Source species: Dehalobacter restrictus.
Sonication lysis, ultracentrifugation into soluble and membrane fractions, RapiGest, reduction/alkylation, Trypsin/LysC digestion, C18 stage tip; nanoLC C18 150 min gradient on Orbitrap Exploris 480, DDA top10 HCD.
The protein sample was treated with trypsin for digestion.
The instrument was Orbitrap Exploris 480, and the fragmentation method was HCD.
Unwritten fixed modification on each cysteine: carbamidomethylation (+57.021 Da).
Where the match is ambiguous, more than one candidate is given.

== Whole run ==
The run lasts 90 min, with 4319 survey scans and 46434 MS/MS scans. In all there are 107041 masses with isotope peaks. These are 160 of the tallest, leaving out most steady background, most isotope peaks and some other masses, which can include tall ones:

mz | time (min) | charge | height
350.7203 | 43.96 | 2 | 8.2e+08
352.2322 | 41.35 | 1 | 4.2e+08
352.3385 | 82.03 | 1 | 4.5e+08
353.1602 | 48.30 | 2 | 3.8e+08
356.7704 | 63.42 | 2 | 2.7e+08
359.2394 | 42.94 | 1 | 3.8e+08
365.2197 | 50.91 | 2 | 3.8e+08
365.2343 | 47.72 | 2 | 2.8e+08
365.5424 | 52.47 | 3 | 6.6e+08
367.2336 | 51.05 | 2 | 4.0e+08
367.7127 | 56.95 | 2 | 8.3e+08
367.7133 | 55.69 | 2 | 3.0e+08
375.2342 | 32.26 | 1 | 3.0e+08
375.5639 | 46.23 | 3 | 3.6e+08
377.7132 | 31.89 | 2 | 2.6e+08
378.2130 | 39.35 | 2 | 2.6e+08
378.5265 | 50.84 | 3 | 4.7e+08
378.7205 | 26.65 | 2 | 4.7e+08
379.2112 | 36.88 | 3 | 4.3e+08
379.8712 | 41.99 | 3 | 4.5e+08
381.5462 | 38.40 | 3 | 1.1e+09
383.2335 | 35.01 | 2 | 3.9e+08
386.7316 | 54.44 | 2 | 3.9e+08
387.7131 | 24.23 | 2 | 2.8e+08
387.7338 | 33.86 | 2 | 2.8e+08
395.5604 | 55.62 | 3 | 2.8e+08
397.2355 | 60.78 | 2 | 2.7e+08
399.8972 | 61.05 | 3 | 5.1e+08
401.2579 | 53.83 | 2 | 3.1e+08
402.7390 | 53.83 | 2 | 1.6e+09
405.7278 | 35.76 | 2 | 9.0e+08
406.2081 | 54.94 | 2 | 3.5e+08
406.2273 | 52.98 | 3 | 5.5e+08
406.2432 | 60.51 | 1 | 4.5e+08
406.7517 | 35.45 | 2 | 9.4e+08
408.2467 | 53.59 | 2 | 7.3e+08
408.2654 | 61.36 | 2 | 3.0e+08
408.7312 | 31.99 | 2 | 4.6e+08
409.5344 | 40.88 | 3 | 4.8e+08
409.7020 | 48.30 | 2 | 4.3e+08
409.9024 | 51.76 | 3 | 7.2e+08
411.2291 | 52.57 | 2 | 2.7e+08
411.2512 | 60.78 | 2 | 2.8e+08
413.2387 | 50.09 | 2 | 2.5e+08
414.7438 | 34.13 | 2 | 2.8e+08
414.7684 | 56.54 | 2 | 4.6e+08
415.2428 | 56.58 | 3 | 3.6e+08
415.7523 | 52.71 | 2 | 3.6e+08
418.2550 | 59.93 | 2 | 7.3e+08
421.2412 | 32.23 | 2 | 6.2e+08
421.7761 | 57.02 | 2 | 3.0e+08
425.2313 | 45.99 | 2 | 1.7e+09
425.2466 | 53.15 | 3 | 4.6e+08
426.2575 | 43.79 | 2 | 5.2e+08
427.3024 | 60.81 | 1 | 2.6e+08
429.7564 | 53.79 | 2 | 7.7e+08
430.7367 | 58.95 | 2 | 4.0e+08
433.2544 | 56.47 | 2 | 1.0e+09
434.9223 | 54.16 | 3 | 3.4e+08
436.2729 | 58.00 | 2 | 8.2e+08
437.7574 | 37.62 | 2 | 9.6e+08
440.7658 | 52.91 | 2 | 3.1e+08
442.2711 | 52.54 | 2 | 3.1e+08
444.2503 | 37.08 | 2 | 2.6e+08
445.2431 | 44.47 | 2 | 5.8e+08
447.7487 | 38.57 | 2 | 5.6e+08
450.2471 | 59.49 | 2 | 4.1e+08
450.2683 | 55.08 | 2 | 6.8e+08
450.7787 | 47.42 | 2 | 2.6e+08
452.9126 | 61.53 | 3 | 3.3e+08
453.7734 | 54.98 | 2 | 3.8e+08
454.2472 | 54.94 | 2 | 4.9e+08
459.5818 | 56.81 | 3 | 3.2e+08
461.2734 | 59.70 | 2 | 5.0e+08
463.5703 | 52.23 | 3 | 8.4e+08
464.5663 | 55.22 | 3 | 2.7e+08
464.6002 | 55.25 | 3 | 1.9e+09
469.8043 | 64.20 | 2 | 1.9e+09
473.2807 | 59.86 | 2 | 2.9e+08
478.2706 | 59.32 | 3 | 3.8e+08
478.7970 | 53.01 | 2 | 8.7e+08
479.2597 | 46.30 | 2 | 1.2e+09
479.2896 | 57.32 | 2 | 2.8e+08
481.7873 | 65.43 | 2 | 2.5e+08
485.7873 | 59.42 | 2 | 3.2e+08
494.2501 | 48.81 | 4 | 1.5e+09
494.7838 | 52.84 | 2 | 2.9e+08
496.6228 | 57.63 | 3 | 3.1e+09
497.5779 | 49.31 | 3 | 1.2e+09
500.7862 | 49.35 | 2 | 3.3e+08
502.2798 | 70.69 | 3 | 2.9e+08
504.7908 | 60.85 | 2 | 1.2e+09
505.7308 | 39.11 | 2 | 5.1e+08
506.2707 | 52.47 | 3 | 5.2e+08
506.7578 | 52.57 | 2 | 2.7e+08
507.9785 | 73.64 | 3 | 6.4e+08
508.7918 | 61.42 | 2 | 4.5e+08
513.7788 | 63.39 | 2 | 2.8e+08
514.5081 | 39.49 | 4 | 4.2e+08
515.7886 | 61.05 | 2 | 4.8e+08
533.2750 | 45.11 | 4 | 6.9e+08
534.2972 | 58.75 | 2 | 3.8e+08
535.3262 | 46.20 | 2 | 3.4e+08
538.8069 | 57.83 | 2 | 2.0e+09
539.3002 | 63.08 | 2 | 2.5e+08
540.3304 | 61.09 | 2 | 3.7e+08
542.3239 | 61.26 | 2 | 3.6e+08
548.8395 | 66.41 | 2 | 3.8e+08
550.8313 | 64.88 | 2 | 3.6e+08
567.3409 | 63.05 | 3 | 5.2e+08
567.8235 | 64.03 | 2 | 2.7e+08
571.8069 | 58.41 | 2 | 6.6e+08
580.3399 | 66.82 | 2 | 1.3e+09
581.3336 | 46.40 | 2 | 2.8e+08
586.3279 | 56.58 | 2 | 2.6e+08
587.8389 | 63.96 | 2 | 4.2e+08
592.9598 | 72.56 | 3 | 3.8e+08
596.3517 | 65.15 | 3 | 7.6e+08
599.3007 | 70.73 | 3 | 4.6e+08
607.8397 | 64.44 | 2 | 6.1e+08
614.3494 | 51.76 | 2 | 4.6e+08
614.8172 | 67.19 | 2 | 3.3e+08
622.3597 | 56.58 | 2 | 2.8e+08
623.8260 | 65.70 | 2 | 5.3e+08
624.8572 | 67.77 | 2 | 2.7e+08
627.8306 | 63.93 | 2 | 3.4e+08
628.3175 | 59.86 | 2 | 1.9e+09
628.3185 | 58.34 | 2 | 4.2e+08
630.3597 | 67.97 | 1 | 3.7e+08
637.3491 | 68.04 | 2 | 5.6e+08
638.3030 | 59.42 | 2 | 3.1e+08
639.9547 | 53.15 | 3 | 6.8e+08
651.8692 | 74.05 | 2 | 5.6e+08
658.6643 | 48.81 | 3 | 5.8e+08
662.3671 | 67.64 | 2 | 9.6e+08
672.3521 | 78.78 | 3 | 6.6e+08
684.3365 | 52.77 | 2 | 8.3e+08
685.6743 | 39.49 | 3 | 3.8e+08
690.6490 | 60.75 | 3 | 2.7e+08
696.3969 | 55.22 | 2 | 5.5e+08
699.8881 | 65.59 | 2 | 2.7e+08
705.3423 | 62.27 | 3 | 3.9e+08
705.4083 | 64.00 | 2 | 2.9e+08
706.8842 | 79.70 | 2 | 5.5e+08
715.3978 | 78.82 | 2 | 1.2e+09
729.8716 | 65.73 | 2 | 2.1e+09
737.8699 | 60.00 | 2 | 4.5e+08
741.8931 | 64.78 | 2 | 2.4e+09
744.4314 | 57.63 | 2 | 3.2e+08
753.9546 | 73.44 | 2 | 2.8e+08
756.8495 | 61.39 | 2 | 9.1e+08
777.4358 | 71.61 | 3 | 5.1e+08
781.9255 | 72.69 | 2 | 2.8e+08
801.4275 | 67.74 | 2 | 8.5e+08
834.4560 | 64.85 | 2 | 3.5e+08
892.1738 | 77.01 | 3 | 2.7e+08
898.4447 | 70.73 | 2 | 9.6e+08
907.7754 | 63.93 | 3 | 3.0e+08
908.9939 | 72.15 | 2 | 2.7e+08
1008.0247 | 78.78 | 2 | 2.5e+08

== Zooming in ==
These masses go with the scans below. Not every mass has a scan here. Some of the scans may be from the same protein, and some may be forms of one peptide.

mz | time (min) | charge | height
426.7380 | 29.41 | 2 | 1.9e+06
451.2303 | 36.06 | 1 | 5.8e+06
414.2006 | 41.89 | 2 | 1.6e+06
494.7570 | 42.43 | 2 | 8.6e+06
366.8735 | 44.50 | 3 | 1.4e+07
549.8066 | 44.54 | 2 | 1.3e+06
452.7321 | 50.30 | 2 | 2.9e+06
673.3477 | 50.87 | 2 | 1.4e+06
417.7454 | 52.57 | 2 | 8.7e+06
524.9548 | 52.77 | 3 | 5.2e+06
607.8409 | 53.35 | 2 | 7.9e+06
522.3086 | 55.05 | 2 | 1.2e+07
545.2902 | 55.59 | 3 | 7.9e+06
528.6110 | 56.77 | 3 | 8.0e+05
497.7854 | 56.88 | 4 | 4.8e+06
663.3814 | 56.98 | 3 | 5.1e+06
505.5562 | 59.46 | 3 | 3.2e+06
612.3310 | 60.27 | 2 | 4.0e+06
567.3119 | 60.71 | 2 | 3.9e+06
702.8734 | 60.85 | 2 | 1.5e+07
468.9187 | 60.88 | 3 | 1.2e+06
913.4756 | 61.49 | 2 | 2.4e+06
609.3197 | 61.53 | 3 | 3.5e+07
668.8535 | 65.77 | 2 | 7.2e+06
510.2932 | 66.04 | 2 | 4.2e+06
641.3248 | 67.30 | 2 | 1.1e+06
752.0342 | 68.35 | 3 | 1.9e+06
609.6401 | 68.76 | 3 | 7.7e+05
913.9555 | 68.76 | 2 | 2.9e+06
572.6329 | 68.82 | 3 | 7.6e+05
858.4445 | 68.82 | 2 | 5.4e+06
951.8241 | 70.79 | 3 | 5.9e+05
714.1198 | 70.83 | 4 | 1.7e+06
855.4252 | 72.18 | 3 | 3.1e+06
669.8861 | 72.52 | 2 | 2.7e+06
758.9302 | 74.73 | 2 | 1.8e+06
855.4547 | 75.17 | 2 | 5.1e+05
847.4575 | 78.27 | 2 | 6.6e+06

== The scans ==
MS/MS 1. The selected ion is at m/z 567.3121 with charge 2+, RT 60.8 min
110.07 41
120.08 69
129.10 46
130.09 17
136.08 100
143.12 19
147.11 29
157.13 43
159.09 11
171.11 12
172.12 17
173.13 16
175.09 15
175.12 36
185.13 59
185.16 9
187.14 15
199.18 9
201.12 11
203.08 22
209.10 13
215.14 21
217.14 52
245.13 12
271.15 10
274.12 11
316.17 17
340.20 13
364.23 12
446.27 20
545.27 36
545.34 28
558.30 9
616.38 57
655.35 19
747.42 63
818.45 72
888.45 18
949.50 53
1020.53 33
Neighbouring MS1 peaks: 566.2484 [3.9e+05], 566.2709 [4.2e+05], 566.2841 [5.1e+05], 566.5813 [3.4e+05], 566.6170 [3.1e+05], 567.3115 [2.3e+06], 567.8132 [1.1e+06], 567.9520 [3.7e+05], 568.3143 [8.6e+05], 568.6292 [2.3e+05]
Ions assigned: 175.12 y1, 446.27 y4, 545.34 y5, 616.38 y6, 747.42 y7, 818.45 y8, 949.50 y9, 1020.53 y10, 185.13 b2, 316.17 b3, 157.13 a2, 143.12 int AV-CO, 171.11 int AV, 173.13 int SI-CO, 175.09 int AM-CO, 201.12 int SI, 203.08 int AM, 274.12 int AMA
Peptide: IAMAMAVASIR [almost certain, 99%]

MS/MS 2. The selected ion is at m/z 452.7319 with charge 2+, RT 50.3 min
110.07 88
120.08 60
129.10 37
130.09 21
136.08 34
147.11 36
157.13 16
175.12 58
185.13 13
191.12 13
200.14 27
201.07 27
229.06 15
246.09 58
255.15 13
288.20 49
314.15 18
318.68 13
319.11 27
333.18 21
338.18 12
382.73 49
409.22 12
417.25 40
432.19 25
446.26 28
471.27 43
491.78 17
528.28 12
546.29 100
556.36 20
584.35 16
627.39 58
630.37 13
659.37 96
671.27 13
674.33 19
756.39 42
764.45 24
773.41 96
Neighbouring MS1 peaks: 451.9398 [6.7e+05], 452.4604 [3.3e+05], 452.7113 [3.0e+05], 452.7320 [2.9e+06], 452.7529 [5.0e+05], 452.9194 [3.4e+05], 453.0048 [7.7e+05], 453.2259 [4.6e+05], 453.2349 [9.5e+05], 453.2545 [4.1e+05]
Ions assigned: 175.12 y1, 288.20 y2, 417.25 y3, 546.29 y4, 659.37 y5, 773.41 y6, 246.09 b2, 528.28 y4-H2O, 756.39 y6-NH3, 229.06 b2-NH3
Peptide: MNIEEIR [almost certain, 99%]

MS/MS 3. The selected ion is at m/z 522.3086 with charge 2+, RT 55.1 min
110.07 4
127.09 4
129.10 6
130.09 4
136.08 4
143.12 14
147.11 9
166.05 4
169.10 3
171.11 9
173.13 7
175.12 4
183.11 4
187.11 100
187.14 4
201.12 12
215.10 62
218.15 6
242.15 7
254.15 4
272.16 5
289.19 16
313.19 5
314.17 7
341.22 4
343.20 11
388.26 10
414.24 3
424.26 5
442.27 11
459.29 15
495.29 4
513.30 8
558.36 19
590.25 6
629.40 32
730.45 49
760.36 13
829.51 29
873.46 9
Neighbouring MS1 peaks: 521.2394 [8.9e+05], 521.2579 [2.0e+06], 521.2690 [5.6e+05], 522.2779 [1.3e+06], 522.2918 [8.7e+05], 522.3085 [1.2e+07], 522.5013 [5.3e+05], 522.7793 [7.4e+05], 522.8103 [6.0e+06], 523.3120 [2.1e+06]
Ions assigned: 147.11 y1, 218.15 y2, 289.19 y3, 388.26 y4, 459.29 y5, 558.36 y6, 629.40 y7, 730.45 y8, 829.51 y9, 215.10 b2, 314.17 b3, 129.10 y1-H2O, 130.09 y1-NH3, 201.12 y2-NH3, 272.16 y3-NH3, 442.27 y5-NH3, 187.11 a2, 513.30 precursor-H2O^2+, 143.12 int AV-CO, 171.11 int AV, 242.15 int AVA, 313.19 int AVAA, 341.22 int AVAV, 343.20 int TAVA
Peptide: DVVTAVAVAAK [almost certain, 99%]

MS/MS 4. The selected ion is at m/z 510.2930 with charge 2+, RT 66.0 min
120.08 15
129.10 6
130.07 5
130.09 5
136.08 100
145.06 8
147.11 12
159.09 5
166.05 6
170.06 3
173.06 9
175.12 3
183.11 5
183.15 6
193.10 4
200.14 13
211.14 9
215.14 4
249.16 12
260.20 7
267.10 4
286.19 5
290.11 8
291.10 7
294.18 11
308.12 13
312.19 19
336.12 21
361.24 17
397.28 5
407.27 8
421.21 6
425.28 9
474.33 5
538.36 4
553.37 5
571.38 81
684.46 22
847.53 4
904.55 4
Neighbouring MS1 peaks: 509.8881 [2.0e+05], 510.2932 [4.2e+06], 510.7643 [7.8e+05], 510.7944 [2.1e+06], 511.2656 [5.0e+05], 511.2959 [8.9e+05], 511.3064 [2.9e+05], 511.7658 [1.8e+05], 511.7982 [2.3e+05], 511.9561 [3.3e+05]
Ions assigned: 147.11 y1, 260.20 y2, 361.24 y3, 474.33 y4, 571.38 y5, 286.19 y5^2+, 684.46 y6, 847.53 y7, 904.55 y8, 173.06 b2, 336.12 b3, 129.10 y1-H2O, 130.09 y1-NH3, 553.37 y5-H2O, 145.06 a2, 308.12 a3, 183.15 int LP-CO, 211.14 int LP, 215.14 int LT, 294.18 int PLT-H2O, 312.19 int PLT, 425.28 int LPLT, 136.08 Imm-Y
Peptide: DGYLPLTIK [almost certain, 99%]

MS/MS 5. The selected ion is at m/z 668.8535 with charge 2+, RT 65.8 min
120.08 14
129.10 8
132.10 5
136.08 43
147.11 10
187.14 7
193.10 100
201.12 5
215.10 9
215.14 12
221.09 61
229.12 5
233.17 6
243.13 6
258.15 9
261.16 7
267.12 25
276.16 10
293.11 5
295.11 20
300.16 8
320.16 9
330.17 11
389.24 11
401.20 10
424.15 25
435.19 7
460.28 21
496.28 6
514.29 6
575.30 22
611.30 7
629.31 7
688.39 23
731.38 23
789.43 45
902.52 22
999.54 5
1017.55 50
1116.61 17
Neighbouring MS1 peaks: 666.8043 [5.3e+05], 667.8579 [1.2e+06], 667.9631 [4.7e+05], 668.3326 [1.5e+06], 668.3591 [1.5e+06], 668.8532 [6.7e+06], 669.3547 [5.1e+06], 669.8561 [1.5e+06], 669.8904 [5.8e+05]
Ions assigned: 147.11 y1, 276.16 y2, 389.24 y3, 460.28 y4, 575.30 y5, 688.39 y6, 789.43 y7, 902.52 y8, 1017.55 y9, 1116.61 y10, 221.09 b2, 320.16 b3, 435.19 b4, 129.10 y1-H2O, 258.15 y2-H2O, 999.54 y9-H2O, 193.10 a2, 187.14 int LT-CO, 201.12 int DL-CO, 215.10 int VD, 215.14 int LT, 229.12 int DL, 243.13 int LE, 300.16 int IDA, 330.17 int DLT, 401.20 int TIDA, 136.08 Imm-Y
Peptide: GYVDLTIDALEK [almost certain, 99%]

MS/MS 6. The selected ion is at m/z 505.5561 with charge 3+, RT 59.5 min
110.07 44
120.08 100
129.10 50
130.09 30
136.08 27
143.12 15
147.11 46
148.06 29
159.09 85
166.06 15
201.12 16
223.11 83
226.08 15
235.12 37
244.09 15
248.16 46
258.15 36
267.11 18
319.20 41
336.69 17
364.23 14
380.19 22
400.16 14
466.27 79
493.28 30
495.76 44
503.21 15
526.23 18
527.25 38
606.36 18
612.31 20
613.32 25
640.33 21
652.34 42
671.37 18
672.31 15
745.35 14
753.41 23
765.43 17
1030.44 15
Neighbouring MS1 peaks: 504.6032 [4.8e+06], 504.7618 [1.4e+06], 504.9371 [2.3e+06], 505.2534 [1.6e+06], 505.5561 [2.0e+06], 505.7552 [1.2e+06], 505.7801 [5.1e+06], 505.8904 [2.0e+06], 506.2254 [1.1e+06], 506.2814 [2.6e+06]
Ions assigned: 147.11 y1, 1030.44 y7, 129.10 y1-H2O, 130.09 y1-NH3, 223.11 a2, 110.07 Imm-H, 120.08 Imm-F, 136.08 Imm-Y, 159.09 Imm-W
Peptide: SYPHFWQDFCK [about even, 50%] or none of these [about even, 50%]
Probably mixed in: QDLWFATK [z=2] - 244.09 b2, 248.16 y2, 319.20 y3, 466.27 y4, 652.34 y5, 765.43 y6

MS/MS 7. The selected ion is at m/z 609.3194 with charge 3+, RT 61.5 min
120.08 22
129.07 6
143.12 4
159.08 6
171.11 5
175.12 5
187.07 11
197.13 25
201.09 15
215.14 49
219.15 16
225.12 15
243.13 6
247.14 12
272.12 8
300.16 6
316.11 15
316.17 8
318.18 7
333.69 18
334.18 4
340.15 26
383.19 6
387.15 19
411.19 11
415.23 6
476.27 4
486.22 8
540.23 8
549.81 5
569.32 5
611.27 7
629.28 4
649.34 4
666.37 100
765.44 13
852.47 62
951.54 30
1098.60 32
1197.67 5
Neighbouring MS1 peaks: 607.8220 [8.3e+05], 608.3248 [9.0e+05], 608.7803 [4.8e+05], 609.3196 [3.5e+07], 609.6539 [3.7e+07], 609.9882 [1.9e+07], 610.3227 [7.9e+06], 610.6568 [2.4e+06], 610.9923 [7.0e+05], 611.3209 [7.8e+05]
Ions assigned: 175.12 y1, 569.32 y5, 666.37 y6, 333.69 y6^2+, 765.44 y7, 852.47 y8, 951.54 y9, 476.27 y9^2+, 1098.60 y10, 549.81 y10^2+, 1197.67 y11, 243.13 b2, 629.28 b6, 649.34 y6-NH3, 225.12 b2-H2O, 340.15 b3-H2O, 411.19 b4-H2O, 540.23 b5-H2O, 611.27 b6-H2O, 215.14 a2, 143.12 int AV-CO, 159.08 int DA-CO, 171.11 int AV, 187.07 int DA, 197.13 int VP, 201.09 int AE, 219.15 int VF-CO, 247.14 int VF, 272.12 int AEA, 300.16 int IDA, 316.11 int DAE, 316.17 int FVS-H2O, 318.18 int AVF, 334.18 int FVS, 387.15 int DAEA, 120.08 Imm-F
Peptide: EIDAEAVFVSVPSHAVR [almost certain, 99%]

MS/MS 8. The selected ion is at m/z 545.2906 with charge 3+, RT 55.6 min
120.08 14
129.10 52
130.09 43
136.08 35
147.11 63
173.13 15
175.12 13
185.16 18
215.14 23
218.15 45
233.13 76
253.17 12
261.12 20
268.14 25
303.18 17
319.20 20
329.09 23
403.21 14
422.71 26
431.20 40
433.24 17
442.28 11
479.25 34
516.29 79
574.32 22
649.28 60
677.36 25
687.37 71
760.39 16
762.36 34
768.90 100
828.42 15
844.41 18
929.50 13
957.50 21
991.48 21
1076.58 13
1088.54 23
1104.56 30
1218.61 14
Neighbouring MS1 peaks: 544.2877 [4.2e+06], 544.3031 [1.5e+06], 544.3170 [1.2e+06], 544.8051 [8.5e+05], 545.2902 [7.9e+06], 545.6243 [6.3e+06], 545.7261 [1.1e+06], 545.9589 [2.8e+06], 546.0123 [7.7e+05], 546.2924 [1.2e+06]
Ions assigned: 147.11 y1, 218.15 y2, 319.20 y3, 433.24 y4, 677.36 y6, 1104.56 y10, 687.37 y12^2+, 768.90 y13^2+, 261.12 b2, 844.41 b7, 422.71 b7^2+, 957.50 b8, 479.25 b8^2+, 1088.54 b9, 129.10 y1-H2O, 130.09 y1-NH3, 760.39 y13-NH3^2+, 233.13 a2, 929.50 a8, 136.08 Imm-Y
Peptide: PYLRPGCIMINTAK [almost certain, 99%]

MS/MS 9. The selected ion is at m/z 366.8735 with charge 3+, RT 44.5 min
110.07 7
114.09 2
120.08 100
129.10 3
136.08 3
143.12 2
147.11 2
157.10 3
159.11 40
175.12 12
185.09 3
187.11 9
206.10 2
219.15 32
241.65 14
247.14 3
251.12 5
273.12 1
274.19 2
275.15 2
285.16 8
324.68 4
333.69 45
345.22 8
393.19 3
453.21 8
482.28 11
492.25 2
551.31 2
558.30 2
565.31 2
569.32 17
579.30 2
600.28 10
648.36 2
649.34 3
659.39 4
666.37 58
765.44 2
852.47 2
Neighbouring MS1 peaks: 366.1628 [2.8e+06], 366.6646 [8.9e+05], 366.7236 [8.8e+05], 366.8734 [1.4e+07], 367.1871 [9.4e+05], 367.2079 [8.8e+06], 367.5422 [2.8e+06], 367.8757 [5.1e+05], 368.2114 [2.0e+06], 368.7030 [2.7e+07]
Compared with scan 7, this peptide measures about 727.34 Da lighter. The peaks in common include that scan's y1, y5, y6, y6^2+, y7 and y8.
Ions assigned: 175.12 y1, 274.19 y2, 345.22 y3, 482.28 y4, 241.65 y4^2+, 569.32 y5, 285.16 y5^2+, 666.37 y6, 333.69 y6^2+, 765.44 y7, 852.47 y8, 247.14 b2, 551.31 y5-H2O, 648.36 y6-H2O, 649.34 y6-NH3, 324.68 y6-H2O^2+, 219.15 a2, 157.10 int PS-CO, 159.11 int VS-CO, 185.09 int PS, 187.11 int VS, 393.19 int PSHA, 492.25 int PSHAV, 110.07 Imm-H, 120.08 Imm-F
Peptide: FVSVPSHAVR [almost certain, 99%]

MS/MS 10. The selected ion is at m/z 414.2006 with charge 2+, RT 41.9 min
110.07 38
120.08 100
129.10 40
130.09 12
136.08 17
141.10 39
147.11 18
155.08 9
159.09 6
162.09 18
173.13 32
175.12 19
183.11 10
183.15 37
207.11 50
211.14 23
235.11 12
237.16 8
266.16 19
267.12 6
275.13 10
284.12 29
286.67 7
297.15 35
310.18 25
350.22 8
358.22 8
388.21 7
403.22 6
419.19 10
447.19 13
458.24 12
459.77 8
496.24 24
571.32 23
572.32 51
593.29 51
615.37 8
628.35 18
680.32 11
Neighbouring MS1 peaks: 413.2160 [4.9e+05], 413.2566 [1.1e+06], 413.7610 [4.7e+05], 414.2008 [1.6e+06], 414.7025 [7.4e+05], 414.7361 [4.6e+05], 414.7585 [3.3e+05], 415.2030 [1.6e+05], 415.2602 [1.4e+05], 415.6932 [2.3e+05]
Ions assigned: 147.11 y1, 310.18 y2, 496.24 y4, 593.29 y5, 297.15 y5^2+, 680.32 y6, 235.11 b2, 129.10 y1-H2O, 130.09 y1-NH3, 207.11 a2, 155.08 int PG, 284.12 int PGE, 447.19 int PGEY, 120.08 Imm-F, 136.08 Imm-Y
Peptide: FSPGEYK [almost certain, 99%]

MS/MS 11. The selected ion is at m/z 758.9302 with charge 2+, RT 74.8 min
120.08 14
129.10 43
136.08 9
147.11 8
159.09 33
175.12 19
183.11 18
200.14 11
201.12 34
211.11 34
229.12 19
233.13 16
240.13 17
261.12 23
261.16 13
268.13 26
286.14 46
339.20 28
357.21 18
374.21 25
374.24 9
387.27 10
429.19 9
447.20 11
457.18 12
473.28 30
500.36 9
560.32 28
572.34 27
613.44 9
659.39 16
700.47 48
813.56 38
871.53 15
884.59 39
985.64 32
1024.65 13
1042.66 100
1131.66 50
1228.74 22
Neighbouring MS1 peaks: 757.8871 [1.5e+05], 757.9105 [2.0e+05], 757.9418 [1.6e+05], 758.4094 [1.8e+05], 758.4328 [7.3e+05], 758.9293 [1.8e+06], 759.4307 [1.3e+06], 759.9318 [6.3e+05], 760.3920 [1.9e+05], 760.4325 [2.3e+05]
Ions assigned: 175.12 y1, 387.27 y3, 500.36 y4, 613.44 y5, 700.47 y6, 813.56 y7, 884.59 y8, 985.64 y9, 1042.66 y10, 1228.74 y11, 1024.65 y10-H2O, 457.18 b5-H2O, 159.09 Imm-W
Peptide: GSGSWGTAISLLLVR [almost certain, 99%]

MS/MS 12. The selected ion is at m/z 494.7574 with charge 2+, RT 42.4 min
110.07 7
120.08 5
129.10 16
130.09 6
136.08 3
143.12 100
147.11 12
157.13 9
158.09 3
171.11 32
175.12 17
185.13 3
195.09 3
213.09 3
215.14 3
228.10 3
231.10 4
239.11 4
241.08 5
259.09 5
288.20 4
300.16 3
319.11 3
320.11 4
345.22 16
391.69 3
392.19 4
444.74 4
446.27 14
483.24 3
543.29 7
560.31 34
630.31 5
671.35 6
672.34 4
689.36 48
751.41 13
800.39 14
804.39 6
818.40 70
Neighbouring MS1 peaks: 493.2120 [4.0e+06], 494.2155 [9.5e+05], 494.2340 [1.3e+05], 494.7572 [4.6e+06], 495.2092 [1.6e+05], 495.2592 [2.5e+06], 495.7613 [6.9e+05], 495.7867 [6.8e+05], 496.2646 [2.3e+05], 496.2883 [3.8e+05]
Ions assigned: 175.12 y1, 288.20 y2, 345.22 y3, 446.27 y4, 560.31 y5, 689.36 y6, 818.40 y7, 171.11 b2, 300.16 b3, 158.09 y1-NH3, 543.29 y5-NH3, 671.35 y6-H2O, 800.39 y7-H2O, 143.12 a2, 231.10 int EE-CO, 241.08 int EE-H2O, 259.09 int EE
Peptide: GLEENTGLR [almost certain, 99%]

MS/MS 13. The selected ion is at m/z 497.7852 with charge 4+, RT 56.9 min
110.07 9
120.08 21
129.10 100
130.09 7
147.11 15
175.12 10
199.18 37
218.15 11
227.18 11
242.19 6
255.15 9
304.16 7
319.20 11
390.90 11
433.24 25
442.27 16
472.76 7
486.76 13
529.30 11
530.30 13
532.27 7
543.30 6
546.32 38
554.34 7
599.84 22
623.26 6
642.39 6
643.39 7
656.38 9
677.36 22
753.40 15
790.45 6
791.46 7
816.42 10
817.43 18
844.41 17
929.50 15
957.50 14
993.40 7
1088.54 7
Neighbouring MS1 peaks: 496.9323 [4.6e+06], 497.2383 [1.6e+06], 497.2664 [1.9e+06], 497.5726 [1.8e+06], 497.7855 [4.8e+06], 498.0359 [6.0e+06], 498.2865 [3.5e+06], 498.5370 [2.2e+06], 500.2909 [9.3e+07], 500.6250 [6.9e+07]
Against scan 8, this peptide measures about 354.26 Da heavier. The peaks in common include scan 8's y1, y2, y3, y4 and y6. Shifted by that mass, divided by the ion's charge: that scan's b7^2+ to 599.84 (b10^2+ here), b8^2+ to 656.38 (b11^2+ here).
Ions assigned: 147.11 y1, 218.15 y2, 319.20 y3, 433.24 y4, 546.32 y5, 677.36 y6, 790.45 y7, 817.43 y14^2+, 227.18 b2, 599.84 b10^2+, 656.38 b11^2+, 129.10 y1-H2O, 130.09 y1-NH3, 529.30 y5-NH3, 929.50 y16-NH3^2+, 199.18 a2, 242.19 int IK, 530.30 int PYLR
Peptide: LIKPYLRPGCIMINTAK [almost certain, 99%]

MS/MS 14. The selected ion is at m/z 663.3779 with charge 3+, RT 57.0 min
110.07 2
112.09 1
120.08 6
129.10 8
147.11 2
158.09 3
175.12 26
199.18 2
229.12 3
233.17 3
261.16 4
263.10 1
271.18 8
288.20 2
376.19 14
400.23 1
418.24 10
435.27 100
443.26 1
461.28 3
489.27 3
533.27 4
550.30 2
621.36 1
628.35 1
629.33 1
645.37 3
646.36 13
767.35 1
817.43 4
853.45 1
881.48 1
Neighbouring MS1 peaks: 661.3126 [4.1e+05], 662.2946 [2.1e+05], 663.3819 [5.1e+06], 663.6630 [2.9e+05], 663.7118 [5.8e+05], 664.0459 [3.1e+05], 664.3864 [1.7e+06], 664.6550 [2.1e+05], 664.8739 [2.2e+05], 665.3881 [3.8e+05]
Ions assigned: 147.11 y1, 817.43 y14^2+, 881.48 y15^2+, 129.10 y1-H2O, 199.18 a2, 112.09 Imm-R-NH3
Peptide: LIKPYLRPGCIMINTAK [about even, 60%] or none of these [about even, 40%]

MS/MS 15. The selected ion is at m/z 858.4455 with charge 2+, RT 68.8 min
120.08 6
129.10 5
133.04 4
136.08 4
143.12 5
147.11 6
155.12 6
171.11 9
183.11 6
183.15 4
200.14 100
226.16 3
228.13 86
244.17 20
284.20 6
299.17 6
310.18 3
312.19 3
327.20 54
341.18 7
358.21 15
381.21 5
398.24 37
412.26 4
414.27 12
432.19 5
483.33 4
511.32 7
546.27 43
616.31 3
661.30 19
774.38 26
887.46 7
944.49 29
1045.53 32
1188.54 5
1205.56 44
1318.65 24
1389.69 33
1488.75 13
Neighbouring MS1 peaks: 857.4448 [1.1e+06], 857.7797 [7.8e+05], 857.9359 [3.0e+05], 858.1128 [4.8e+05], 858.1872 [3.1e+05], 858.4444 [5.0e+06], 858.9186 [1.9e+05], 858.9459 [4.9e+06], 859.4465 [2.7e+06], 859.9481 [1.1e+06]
Ions assigned: 147.11 y1, 244.17 y2, 358.21 y3, 546.27 y5, 661.30 y6, 774.38 y7, 887.46 y8, 944.49 y9, 1045.53 y10, 1205.56 y11, 1318.65 y12, 1389.69 y13, 1488.75 y14, 228.13 b2, 327.20 b3, 398.24 b4, 511.32 b5, 129.10 y1-H2O, 226.16 y2-H2O, 341.18 y3-NH3, 1188.54 y11-NH3, 310.18 b3-NH3, 381.21 b4-NH3, 200.14 a2, 483.33 a5, 143.12 int VA-CO, 171.11 int VA, 284.20 int IVA, 432.19 int LCTG, 133.04 Imm-C(cam)
Peptide: NIVALCTGILDGMNPK [almost certain, 99%]

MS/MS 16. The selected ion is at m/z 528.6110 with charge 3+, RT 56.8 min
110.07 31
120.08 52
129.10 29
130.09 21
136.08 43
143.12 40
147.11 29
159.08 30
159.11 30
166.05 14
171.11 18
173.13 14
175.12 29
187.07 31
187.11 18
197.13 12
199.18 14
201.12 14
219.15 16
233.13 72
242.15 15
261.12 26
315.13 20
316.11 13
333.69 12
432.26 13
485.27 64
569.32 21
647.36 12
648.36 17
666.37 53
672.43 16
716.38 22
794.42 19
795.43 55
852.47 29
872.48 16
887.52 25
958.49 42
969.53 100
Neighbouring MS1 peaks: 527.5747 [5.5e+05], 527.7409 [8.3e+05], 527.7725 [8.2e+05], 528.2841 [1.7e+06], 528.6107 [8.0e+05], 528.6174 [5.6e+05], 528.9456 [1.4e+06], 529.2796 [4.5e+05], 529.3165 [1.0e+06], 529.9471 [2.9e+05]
Compared with scan 7, this peptide measures about 242.13 Da lighter. Shared peaks include scan 7's y1, y5, y6, y6^2+ and y8.
Ions assigned: 175.12 y1, 569.32 y5, 666.37 y6, 333.69 y6^2+, 852.47 y8, 187.07 b2, 316.11 b3, 233.13 y4-NH3^2+, 648.36 y6-H2O, 159.08 a2, 110.07 Imm-H, 120.08 Imm-F
Peptide: DAEAVFVSVPSHAVR [highly likely, 90%]

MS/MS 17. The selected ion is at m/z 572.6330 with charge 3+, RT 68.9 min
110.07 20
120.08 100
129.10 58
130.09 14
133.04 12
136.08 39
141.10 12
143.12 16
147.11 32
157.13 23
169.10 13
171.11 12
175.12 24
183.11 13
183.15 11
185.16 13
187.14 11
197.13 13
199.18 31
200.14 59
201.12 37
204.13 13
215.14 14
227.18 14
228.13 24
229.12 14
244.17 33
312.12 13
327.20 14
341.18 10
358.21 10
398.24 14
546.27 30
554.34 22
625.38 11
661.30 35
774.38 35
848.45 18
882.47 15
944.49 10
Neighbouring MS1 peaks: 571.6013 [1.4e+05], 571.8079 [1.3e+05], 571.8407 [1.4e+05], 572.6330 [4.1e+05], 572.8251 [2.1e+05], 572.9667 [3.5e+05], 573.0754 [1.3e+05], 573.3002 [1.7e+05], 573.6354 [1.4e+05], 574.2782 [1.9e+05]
Same neutral mass as scan 15, in a different charge state and at about the same time. The peaks in common include that scan's b4, y1, y2, y3, y5, y6, y7 and y9.
Ions assigned: 147.11 y1, 244.17 y2, 358.21 y3, 546.27 y5, 661.30 y6, 774.38 y7, 944.49 y9, 228.13 b2, 327.20 b3, 398.24 b4, 129.10 y1-H2O, 130.09 y1-NH3, 341.18 y3-NH3, 200.14 a2, 133.04 Imm-C(cam)
Peptide: NIVALCTGILDGMNPK [almost certain, 99%]

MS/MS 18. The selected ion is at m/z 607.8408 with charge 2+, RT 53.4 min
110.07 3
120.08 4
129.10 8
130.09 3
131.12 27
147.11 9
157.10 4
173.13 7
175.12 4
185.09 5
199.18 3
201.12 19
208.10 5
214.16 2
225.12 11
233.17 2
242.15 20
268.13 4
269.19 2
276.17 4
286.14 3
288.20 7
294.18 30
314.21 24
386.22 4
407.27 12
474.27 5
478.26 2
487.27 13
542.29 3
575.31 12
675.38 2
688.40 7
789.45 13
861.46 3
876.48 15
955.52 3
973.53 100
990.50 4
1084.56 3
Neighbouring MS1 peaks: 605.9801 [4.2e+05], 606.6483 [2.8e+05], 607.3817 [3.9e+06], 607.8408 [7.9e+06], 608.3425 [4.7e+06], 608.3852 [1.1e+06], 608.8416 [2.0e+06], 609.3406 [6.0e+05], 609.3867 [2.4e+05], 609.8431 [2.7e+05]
Ions assigned: 175.12 y1, 288.20 y2, 474.27 y4, 575.31 y5, 688.40 y6, 789.45 y7, 876.48 y8, 973.53 y9, 487.27 y9^2+, 242.15 b2, 386.22 y7-H2O^2+, 955.52 y9-H2O, 478.26 y9-H2O^2+, 1084.56 y10-NH3, 542.29 y10-H2O^2+, 225.12 b2-NH3, 214.16 a2, 157.10 int PS-CO, 185.09 int PS, 268.13 int PST-H2O, 286.14 int PST
Peptide: LQPSTLTGEIR [almost certain, 99%]

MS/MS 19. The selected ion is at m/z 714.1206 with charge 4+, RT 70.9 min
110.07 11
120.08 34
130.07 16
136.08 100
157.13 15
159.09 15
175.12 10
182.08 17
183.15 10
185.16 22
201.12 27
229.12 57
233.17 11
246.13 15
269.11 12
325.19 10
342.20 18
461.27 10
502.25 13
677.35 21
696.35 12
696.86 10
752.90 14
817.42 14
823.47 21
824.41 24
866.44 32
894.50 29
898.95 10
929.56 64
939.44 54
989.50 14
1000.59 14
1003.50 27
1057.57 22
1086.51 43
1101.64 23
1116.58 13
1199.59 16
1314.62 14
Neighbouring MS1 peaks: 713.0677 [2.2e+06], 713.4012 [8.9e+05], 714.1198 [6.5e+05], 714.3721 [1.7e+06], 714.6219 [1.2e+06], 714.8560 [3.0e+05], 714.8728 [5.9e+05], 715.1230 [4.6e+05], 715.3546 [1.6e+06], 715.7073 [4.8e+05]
Ions assigned: 175.12 y1, 866.44 y7, 1003.50 y8, 502.25 y8^2+, 1116.58 y9, 752.90 y12^2+, 817.42 y13^2+, 898.95 y14^2+, 342.20 b3, 823.47 b7, 894.50 b8, 1057.57 b9, 185.16 a2, 201.12 int VE-CO, 229.12 int VE, 110.07 Imm-H, 120.08 Imm-F, 136.08 Imm-Y
Peptide: LVERPLDAYYELFQLHGIEYQTR [almost certain, 99%]

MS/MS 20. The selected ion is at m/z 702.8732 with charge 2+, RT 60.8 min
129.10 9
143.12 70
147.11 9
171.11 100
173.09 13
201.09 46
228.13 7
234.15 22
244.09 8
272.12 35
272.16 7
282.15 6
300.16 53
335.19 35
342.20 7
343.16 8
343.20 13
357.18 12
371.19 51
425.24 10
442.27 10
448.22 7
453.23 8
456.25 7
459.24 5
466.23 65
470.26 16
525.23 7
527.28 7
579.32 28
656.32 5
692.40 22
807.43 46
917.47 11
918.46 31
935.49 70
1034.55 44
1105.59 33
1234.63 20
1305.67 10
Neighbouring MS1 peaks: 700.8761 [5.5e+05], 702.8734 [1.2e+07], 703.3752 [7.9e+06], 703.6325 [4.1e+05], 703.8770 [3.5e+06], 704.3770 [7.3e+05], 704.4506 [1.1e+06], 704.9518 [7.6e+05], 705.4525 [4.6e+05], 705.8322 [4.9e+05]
Ions assigned: 147.11 y1, 234.15 y2, 335.19 y3, 466.23 y4, 579.32 y5, 692.40 y6, 807.43 y7, 935.49 y8, 1034.55 y9, 1105.59 y10, 1234.63 y11, 1305.67 y12, 171.11 b2, 300.16 b3, 371.19 b4, 470.26 b5, 129.10 y1-H2O, 448.22 y4-H2O, 917.47 y8-H2O, 918.46 y8-NH3, 459.24 y8-H2O^2+, 282.15 b3-H2O, 143.12 a2, 272.16 a3, 343.20 a4, 442.27 a5, 173.09 int AE-CO, 201.09 int AE, 228.13 int VQ, 244.09 int QD, 272.12 int AEA, 342.20 int DLI, 343.16 int VQD, 357.18 int QDL, 456.25 int VQDL
Peptide: VAEAVQDLIMTSK [almost certain, 99%]

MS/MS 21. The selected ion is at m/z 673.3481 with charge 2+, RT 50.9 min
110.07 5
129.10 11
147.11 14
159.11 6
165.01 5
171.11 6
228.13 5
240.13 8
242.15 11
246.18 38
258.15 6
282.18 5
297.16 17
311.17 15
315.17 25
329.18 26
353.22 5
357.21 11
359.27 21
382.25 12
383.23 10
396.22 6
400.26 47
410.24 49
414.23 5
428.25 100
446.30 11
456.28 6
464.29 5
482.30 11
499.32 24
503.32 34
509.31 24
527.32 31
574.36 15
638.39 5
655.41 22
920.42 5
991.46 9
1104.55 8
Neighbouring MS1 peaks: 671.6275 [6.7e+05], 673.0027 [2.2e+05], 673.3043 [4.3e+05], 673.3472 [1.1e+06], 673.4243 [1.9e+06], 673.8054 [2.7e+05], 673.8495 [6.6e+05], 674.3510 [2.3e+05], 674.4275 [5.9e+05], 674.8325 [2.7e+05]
Ions assigned: 920.42 y7, 991.46 y8, 1104.55 y9, 242.15 b2
Peptide: LQIAQETINCR [highly likely, 90%]

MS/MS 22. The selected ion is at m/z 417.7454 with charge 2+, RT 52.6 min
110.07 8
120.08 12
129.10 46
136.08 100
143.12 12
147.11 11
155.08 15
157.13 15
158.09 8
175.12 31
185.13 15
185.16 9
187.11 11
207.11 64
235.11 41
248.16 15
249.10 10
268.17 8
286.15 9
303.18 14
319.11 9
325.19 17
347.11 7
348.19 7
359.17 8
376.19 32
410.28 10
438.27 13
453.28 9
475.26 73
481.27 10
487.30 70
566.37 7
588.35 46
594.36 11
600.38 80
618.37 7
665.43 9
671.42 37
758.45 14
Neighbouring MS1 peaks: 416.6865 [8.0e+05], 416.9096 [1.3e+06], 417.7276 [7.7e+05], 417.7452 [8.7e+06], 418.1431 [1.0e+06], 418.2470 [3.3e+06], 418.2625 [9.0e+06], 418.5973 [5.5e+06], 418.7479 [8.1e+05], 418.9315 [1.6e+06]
Ions assigned: 175.12 y1, 303.18 y3, 487.30 y5, 600.38 y6, 671.42 y7, 235.11 b2, 348.19 b3, 158.09 y1-NH3, 286.15 y3-NH3, 207.11 a2, 157.13 int AL-CO, 185.13 int AL, 136.08 Imm-Y
Peptide: YALALAGR [more likely than not, 80%] or none of these [less likely, 20%]
Probably mixed in: VKPGIGIIVNSR [z=3] - 376.19 y3, 475.26 y4, 588.35 y5, 665.43 b7, 758.45 y7

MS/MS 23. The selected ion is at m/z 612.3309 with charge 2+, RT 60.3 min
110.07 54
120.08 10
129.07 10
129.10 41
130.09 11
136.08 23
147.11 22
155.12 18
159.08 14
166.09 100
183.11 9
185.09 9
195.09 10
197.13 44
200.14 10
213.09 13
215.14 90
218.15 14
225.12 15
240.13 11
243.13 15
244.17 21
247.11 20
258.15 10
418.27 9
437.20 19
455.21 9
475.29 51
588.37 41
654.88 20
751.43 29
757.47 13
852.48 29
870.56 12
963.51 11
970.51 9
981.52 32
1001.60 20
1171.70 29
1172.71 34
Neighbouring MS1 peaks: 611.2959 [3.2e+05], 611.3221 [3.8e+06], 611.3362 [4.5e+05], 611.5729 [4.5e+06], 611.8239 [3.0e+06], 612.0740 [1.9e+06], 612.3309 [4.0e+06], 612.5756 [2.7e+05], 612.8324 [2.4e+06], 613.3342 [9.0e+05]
Ions assigned: 147.11 y1, 218.15 y2, 418.27 y4, 475.29 y5, 588.37 y6, 751.43 y7, 852.48 y8, 981.52 y9, 243.13 b2, 129.10 y1-H2O, 130.09 y1-NH3, 200.14 y2-H2O, 963.51 y9-H2O, 225.12 b2-H2O, 455.21 b4-H2O, 215.14 a2, 240.13 int LGS-H2O, 258.15 int LGS, 136.08 Imm-Y
Peptide: EIETYLGSLAK [almost certain, 99%]
Probably mixed in: VM[Oxidation]TGVNNDSTVHGIMLFRPLPK [z=4] - 244.17 y2, 247.11 b2, 757.47 y6, 870.56 y7, 1001.60 y8, 1171.70 y10

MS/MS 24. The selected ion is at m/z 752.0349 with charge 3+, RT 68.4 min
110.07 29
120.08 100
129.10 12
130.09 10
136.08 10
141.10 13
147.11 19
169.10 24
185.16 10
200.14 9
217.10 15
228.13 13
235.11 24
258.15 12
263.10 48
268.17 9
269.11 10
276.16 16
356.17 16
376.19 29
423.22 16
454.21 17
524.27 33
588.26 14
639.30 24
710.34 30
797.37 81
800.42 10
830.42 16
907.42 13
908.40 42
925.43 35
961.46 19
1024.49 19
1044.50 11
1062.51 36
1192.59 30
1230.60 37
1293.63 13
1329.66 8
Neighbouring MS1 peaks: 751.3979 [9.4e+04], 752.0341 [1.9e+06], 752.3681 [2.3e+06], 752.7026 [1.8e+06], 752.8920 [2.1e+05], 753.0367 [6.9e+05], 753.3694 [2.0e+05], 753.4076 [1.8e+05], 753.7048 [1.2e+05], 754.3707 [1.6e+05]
Ions assigned: 147.11 y1, 276.16 y2, 423.22 y3, 524.27 y4, 639.30 y5, 710.34 y6, 797.37 y7, 925.43 y8, 1024.49 y9, 1192.59 y11, 1293.63 y12, 263.10 b2, 376.19 b3, 830.42 b7, 961.46 b8, 1062.51 b9, 1230.60 b11, 1329.66 b12, 129.10 y1-H2O, 130.09 y1-NH3, 258.15 y2-H2O, 907.42 y8-H2O, 908.40 y8-NH3, 454.21 y8-H2O^2+, 1044.50 b9-H2O, 235.11 a2, 141.10 int PA-CO, 169.10 int PA, 200.14 int VQ-CO, 228.13 int VQ, 268.17 int PAV, 269.11 int HM, 356.17 int FAH, 110.07 Imm-H, 120.08 Imm-F
Peptide: FDLVFAHMTPAVQSADTFEK [almost certain, 99%]

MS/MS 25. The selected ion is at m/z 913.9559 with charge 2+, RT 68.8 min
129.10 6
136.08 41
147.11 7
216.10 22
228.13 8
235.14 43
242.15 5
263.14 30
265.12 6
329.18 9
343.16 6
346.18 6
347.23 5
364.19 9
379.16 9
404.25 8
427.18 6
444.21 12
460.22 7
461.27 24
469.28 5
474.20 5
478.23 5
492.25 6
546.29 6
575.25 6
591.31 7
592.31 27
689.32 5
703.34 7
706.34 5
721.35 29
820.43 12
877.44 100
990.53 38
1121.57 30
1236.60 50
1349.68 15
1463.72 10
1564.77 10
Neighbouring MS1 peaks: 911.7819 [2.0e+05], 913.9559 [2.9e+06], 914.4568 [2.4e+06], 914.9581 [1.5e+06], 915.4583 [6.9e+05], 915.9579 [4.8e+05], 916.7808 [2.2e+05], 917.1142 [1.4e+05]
Ions assigned: 147.11 y1, 347.23 y3, 404.25 y4, 461.27 y5, 592.31 y6, 721.35 y7, 820.43 y8, 877.44 y9, 990.53 y10, 1121.57 y11, 1236.60 y12, 1349.68 y13, 1463.72 y14, 1564.77 y15, 263.14 b2, 364.19 b3, 478.23 b4, 591.31 b5, 706.34 b6, 129.10 y1-H2O, 703.34 y7-H2O, 346.18 b3-H2O, 460.22 b4-H2O, 689.32 b6-NH3, 235.14 a2, 216.10 int TN, 228.13 int NL, 265.12 int YT, 329.18 int TNL, 343.16 int NLD, 379.16 int YTN, 444.21 int TNLD, 474.20 int NLDM, 492.25 int YTNL, 136.08 Imm-Y
Peptide: VYTNLDMIGVEMGGSLK [almost certain, 99%]

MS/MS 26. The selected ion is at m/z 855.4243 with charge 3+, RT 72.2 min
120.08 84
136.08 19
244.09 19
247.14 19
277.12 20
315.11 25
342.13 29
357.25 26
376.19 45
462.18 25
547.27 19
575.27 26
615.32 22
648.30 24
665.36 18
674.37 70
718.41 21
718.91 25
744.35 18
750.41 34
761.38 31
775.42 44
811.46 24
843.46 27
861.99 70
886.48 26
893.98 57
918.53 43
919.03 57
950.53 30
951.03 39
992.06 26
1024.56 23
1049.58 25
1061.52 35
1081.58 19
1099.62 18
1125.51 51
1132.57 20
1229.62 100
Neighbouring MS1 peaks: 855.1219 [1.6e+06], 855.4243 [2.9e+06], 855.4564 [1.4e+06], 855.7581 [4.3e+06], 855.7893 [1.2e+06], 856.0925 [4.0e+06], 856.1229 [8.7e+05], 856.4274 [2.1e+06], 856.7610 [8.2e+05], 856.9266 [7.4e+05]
Ions assigned: 674.37 y6, 775.42 y7, 1132.57 y10, 1229.62 y11, 615.32 y11^2+, 244.09 b2, 648.30 b5, 761.38 b6, 744.35 b6-NH3, 315.11 int PGC, 342.13 int PDE, 462.18 int PGCF, 575.27 int PGCFL, 120.08 Imm-F, 136.08 Imm-Y
Peptide: ENIQYLPGCFLPDEITPTTDLK [highly likely, 90%]

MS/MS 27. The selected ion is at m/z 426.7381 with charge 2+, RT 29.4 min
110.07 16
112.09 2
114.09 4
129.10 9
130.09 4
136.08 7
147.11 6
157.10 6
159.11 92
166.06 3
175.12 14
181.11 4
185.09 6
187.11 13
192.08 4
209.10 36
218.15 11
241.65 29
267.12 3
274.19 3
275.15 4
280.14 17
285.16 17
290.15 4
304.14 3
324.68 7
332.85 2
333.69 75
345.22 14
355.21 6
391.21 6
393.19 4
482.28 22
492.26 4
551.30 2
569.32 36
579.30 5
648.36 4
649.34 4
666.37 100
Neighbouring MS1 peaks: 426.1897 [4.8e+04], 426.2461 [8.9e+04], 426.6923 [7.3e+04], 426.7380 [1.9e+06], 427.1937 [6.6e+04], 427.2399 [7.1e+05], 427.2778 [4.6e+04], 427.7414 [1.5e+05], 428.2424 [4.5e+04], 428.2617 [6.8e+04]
Relative to scan 9, the neutral mass is about 246.14 Da lighter. The peaks in common include scan 9's y2, y3, y4, y4^2+, y5, y5^2+, y6 and y6^2+.
Ions assigned: 175.12 y1, 274.19 y2, 345.22 y3, 482.28 y4, 241.65 y4^2+, 569.32 y5, 285.16 y5^2+, 666.37 y6, 333.69 y6^2+, 187.11 b2, 551.30 y5-H2O, 648.36 y6-H2O, 649.34 y6-NH3, 324.68 y6-H2O^2+, 159.11 a2, 157.10 int PS-CO, 181.11 int HA-CO, 185.09 int PS, 209.10 int HA, 393.19 int PSHA, 492.26 int PSHAV, 110.07 Imm-H, 112.09 Imm-R-NH3
Peptide: SVPSHAVR [almost certain, 99%]

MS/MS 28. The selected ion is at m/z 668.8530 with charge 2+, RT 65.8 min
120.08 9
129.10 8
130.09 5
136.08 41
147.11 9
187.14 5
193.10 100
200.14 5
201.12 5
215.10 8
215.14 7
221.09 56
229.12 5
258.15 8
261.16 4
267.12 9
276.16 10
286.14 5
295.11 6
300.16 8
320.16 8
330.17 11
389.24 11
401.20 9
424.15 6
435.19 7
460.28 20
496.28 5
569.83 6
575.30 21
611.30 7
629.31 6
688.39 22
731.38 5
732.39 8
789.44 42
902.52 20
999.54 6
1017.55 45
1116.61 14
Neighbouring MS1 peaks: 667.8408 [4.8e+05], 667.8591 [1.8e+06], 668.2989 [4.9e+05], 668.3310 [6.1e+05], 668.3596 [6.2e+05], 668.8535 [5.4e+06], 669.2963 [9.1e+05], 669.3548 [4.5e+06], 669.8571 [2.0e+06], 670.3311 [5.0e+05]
Same precursor as scan 5 and at about the same time. Recurring here: that scan's y3, y4, y5, y6, y7, y8, y9 and y10.
Ions assigned: 147.11 y1, 276.16 y2, 389.24 y3, 460.28 y4, 575.30 y5, 688.39 y6, 789.44 y7, 902.52 y8, 1017.55 y9, 1116.61 y10, 221.09 b2, 320.16 b3, 435.19 b4, 129.10 y1-H2O, 130.09 y1-NH3, 258.15 y2-H2O, 999.54 y9-H2O, 193.10 a2, 187.14 int LT-CO, 201.12 int DL-CO, 215.10 int VD, 215.14 int LT, 229.12 int DL, 300.16 int IDA, 330.17 int DLT, 401.20 int TIDA, 136.08 Imm-Y
Peptide: GYVDLTIDALEK [almost certain, 99%]

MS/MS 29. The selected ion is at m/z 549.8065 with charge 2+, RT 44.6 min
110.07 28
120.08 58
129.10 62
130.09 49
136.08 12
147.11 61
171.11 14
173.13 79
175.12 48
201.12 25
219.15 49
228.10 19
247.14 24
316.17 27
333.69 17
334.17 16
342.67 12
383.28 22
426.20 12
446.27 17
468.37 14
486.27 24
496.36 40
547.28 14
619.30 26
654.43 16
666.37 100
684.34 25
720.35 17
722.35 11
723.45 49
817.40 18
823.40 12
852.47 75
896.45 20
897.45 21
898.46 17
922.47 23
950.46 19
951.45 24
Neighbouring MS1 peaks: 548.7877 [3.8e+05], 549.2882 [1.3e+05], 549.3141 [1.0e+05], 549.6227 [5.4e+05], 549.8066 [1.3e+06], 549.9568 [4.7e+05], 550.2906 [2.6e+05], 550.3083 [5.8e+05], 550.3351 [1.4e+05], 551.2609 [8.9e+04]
The same neutral mass as scan 9, in a different charge state and at about the same time. Recurring here: scan 9's b2, y1, y6, y6^2+ and y8.
Ions assigned: 175.12 y1, 666.37 y6, 333.69 y6^2+, 852.47 y8, 247.14 b2, 334.17 b3, 316.17 b3-H2O, 219.15 a2, 110.07 Imm-H, 120.08 Imm-F
Peptide: FVSVPSHAVR [about even, 55%] or none of these [about even, 45%]

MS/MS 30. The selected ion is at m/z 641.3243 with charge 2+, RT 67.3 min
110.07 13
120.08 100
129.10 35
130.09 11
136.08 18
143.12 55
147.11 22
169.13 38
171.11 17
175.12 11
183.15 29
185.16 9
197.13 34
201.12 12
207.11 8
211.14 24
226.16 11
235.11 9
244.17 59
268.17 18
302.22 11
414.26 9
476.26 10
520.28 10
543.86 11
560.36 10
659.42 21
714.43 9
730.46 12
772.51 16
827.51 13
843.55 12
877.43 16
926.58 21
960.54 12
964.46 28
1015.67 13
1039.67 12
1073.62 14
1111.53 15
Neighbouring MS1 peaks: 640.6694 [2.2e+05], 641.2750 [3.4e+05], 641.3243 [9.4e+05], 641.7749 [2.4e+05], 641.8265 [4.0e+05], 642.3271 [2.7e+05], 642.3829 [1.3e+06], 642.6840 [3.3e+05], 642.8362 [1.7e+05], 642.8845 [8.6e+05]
Ions assigned: 147.11 y1, 520.28 y4, 877.43 y7, 964.46 y8, 1111.53 y9, 171.11 b2, 129.10 y1-H2O, 130.09 y1-NH3, 143.12 a2, 120.08 Imm-F
Peptide: GIFSDEIELMK [almost certain, 99%]

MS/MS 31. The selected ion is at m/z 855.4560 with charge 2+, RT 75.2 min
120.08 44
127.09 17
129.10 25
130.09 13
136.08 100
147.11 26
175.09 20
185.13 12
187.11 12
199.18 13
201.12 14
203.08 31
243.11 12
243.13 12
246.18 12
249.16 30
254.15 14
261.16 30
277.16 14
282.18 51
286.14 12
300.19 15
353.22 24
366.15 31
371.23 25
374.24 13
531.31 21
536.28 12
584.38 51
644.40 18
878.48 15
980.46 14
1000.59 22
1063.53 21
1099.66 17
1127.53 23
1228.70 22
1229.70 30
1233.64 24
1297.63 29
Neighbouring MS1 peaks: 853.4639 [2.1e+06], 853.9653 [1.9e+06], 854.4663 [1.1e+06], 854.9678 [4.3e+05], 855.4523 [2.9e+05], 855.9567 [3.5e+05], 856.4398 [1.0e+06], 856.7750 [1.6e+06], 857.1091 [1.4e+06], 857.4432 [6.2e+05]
Ions assigned: 147.11 y1, 536.28 y4, 980.46 y8, 1127.53 y9, 1297.63 y11, 187.11 b2, 300.19 b3, 129.10 y1-H2O, 130.09 y1-NH3, 1063.53 y9-CH4SO, 1233.64 y11-CH4SO, 282.18 b3-H2O, 371.23 int SLIG, 120.08 Imm-F
Peptide: VSLIGIFSDEIELM[Oxidation]K [almost certain, 99%]

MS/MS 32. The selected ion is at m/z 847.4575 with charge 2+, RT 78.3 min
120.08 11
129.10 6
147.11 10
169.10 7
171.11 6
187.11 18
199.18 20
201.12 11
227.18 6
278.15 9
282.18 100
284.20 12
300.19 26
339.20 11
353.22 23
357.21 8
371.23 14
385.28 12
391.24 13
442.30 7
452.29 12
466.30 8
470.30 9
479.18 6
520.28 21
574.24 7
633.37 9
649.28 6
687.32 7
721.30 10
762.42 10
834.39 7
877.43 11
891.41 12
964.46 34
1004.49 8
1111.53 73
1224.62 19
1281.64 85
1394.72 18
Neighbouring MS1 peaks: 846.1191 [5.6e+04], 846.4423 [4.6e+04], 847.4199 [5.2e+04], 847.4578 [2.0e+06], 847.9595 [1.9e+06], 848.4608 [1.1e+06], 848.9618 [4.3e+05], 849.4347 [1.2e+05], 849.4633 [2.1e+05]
Relative to scan 31, the neutral mass is about 16.00 Da lighter. Shared peaks include that scan's b2, b3 and y1. Moved by the same mass: that scan's y4 to 520.28, y8 to 964.46, y9 to 1111.53, y11 to 1281.64.
Ions assigned: 147.11 y1, 278.15 y2, 391.24 y3, 520.28 y4, 633.37 y5, 877.43 y7, 964.46 y8, 1111.53 y9, 1224.62 y10, 1281.64 y11, 1394.72 y12, 187.11 b2, 300.19 b3, 470.30 b5, 129.10 y1-H2O, 169.10 b2-H2O, 282.18 b3-H2O, 452.29 b5-H2O, 442.30 a5, 171.11 int IG, 199.18 int LI-CO, 201.12 int SL, 227.18 int LI, 284.20 int LIG, 371.23 int SLIG, 479.18 int FSDE, 120.08 Imm-F
Peptide: VSLIGIFSDEIELMK [almost certain, 99%]

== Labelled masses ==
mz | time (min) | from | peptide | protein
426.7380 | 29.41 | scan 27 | SVPSHAVR | gpsA
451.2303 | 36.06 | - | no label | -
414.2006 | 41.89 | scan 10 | FSPGEYK | aroA
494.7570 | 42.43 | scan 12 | GLEENTGLR | gpsA
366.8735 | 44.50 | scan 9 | FVSVPSHAVR | gpsA
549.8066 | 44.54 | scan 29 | FVSVPSHAVR (uncertain) | gpsA, if the peptide is right
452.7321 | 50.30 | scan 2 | MNIEEIR | Methyltransferase domain-containing protein (A0A857DER5)
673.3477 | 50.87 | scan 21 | LQIAQETINCR | aroA
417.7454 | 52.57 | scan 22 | YALALAGR (uncertain) | Methyltransferase domain-containing protein (A0A857DER5), if the peptide is right
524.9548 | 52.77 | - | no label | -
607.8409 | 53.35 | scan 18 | LQPSTLTGEIR | aroA
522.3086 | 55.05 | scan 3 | DVVTAVAVAAK | gpsA
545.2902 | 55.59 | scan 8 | PYLRPGCIMINTAK | gpsA
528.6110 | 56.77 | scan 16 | DAEAVFVSVPSHAVR | gpsA
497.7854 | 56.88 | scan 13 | LIKPYLRPGCIMINTAK | gpsA
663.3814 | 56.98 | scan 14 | LIKPYLRPGCIMINTAK (uncertain) | gpsA, if the peptide is right
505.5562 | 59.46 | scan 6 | SYPHFWQDFCK (uncertain) | aroA, if the peptide is right
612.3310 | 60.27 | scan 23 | EIETYLGSLAK | Methyltransferase domain-containing protein (A0A857DER5)
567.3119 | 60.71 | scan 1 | IAMAMAVASIR | aroA
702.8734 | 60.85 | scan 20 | VAEAVQDLIMTSK | gpsA
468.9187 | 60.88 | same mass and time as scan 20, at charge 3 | VAEAVQDLIMTSK | gpsA
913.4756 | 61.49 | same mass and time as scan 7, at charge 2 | EIDAEAVFVSVPSHAVR | gpsA
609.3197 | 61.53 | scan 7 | EIDAEAVFVSVPSHAVR | gpsA
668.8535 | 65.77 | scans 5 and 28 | GYVDLTIDALEK | aroA
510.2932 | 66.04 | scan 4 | DGYLPLTIK | aroA
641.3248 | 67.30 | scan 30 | GIFSDEIELMK | gpsA
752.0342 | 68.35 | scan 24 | FDLVFAHMTPAVQSADTFEK | Methyltransferase domain-containing protein (A0A857DER5)
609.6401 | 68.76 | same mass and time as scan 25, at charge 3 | VYTNLDMIGVEMGGSLK | gpsA
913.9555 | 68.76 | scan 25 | VYTNLDMIGVEMGGSLK | gpsA
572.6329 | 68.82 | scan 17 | NIVALCTGILDGMNPK | gpsA
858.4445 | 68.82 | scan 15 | NIVALCTGILDGMNPK | gpsA
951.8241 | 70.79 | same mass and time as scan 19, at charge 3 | LVERPLDAYYELFQLHGIEYQTR | aroA
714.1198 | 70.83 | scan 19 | LVERPLDAYYELFQLHGIEYQTR | aroA
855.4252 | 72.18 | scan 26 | ENIQYLPGCFLPDEITPTTDLK | gpsA
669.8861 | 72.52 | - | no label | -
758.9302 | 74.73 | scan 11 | GSGSWGTAISLLLVR | gpsA
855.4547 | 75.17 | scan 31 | VSLIGIFSDEIELM[Oxidation]K | gpsA
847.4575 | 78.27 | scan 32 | VSLIGIFSDEIELMK | gpsA

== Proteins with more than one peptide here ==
- Scans 1, 4, 5, 10, 18, 19, 21 and 28: 7 peptides of 3-phosphoshikimate 1-carboxyvinyltransferase (aroA, A0A857DH14). These scans cover residues 6-16, 84-94, 122-153, 156-162, 198-209 and 384-394 of its 431 residues. Scan 6 may belong here too.
- Scans 2, 23 and 24: 3 peptides of Methyltransferase domain-containing protein (GQ588_00205, A0A857DER5). These scans cover residues 1-7, 127-146 and 241-251 of its 270 residues. Scan 22 may belong here too.
- Scans 3, 7, 8, 9, 11, 12, 13, 15, 16, 17, 20, 25, 26, 27, 30, 31 and 32: 15 peptides of Glycerol-3-phosphate dehydrogenase [NAD(P)+] (gpsA, A0A857DIT5). These scans cover residues 8-22, 27-41, 45-83, 88-113, 142-152, 156-168 and 171-203 of its 336 residues. Scans 14 and 29 may belong here too.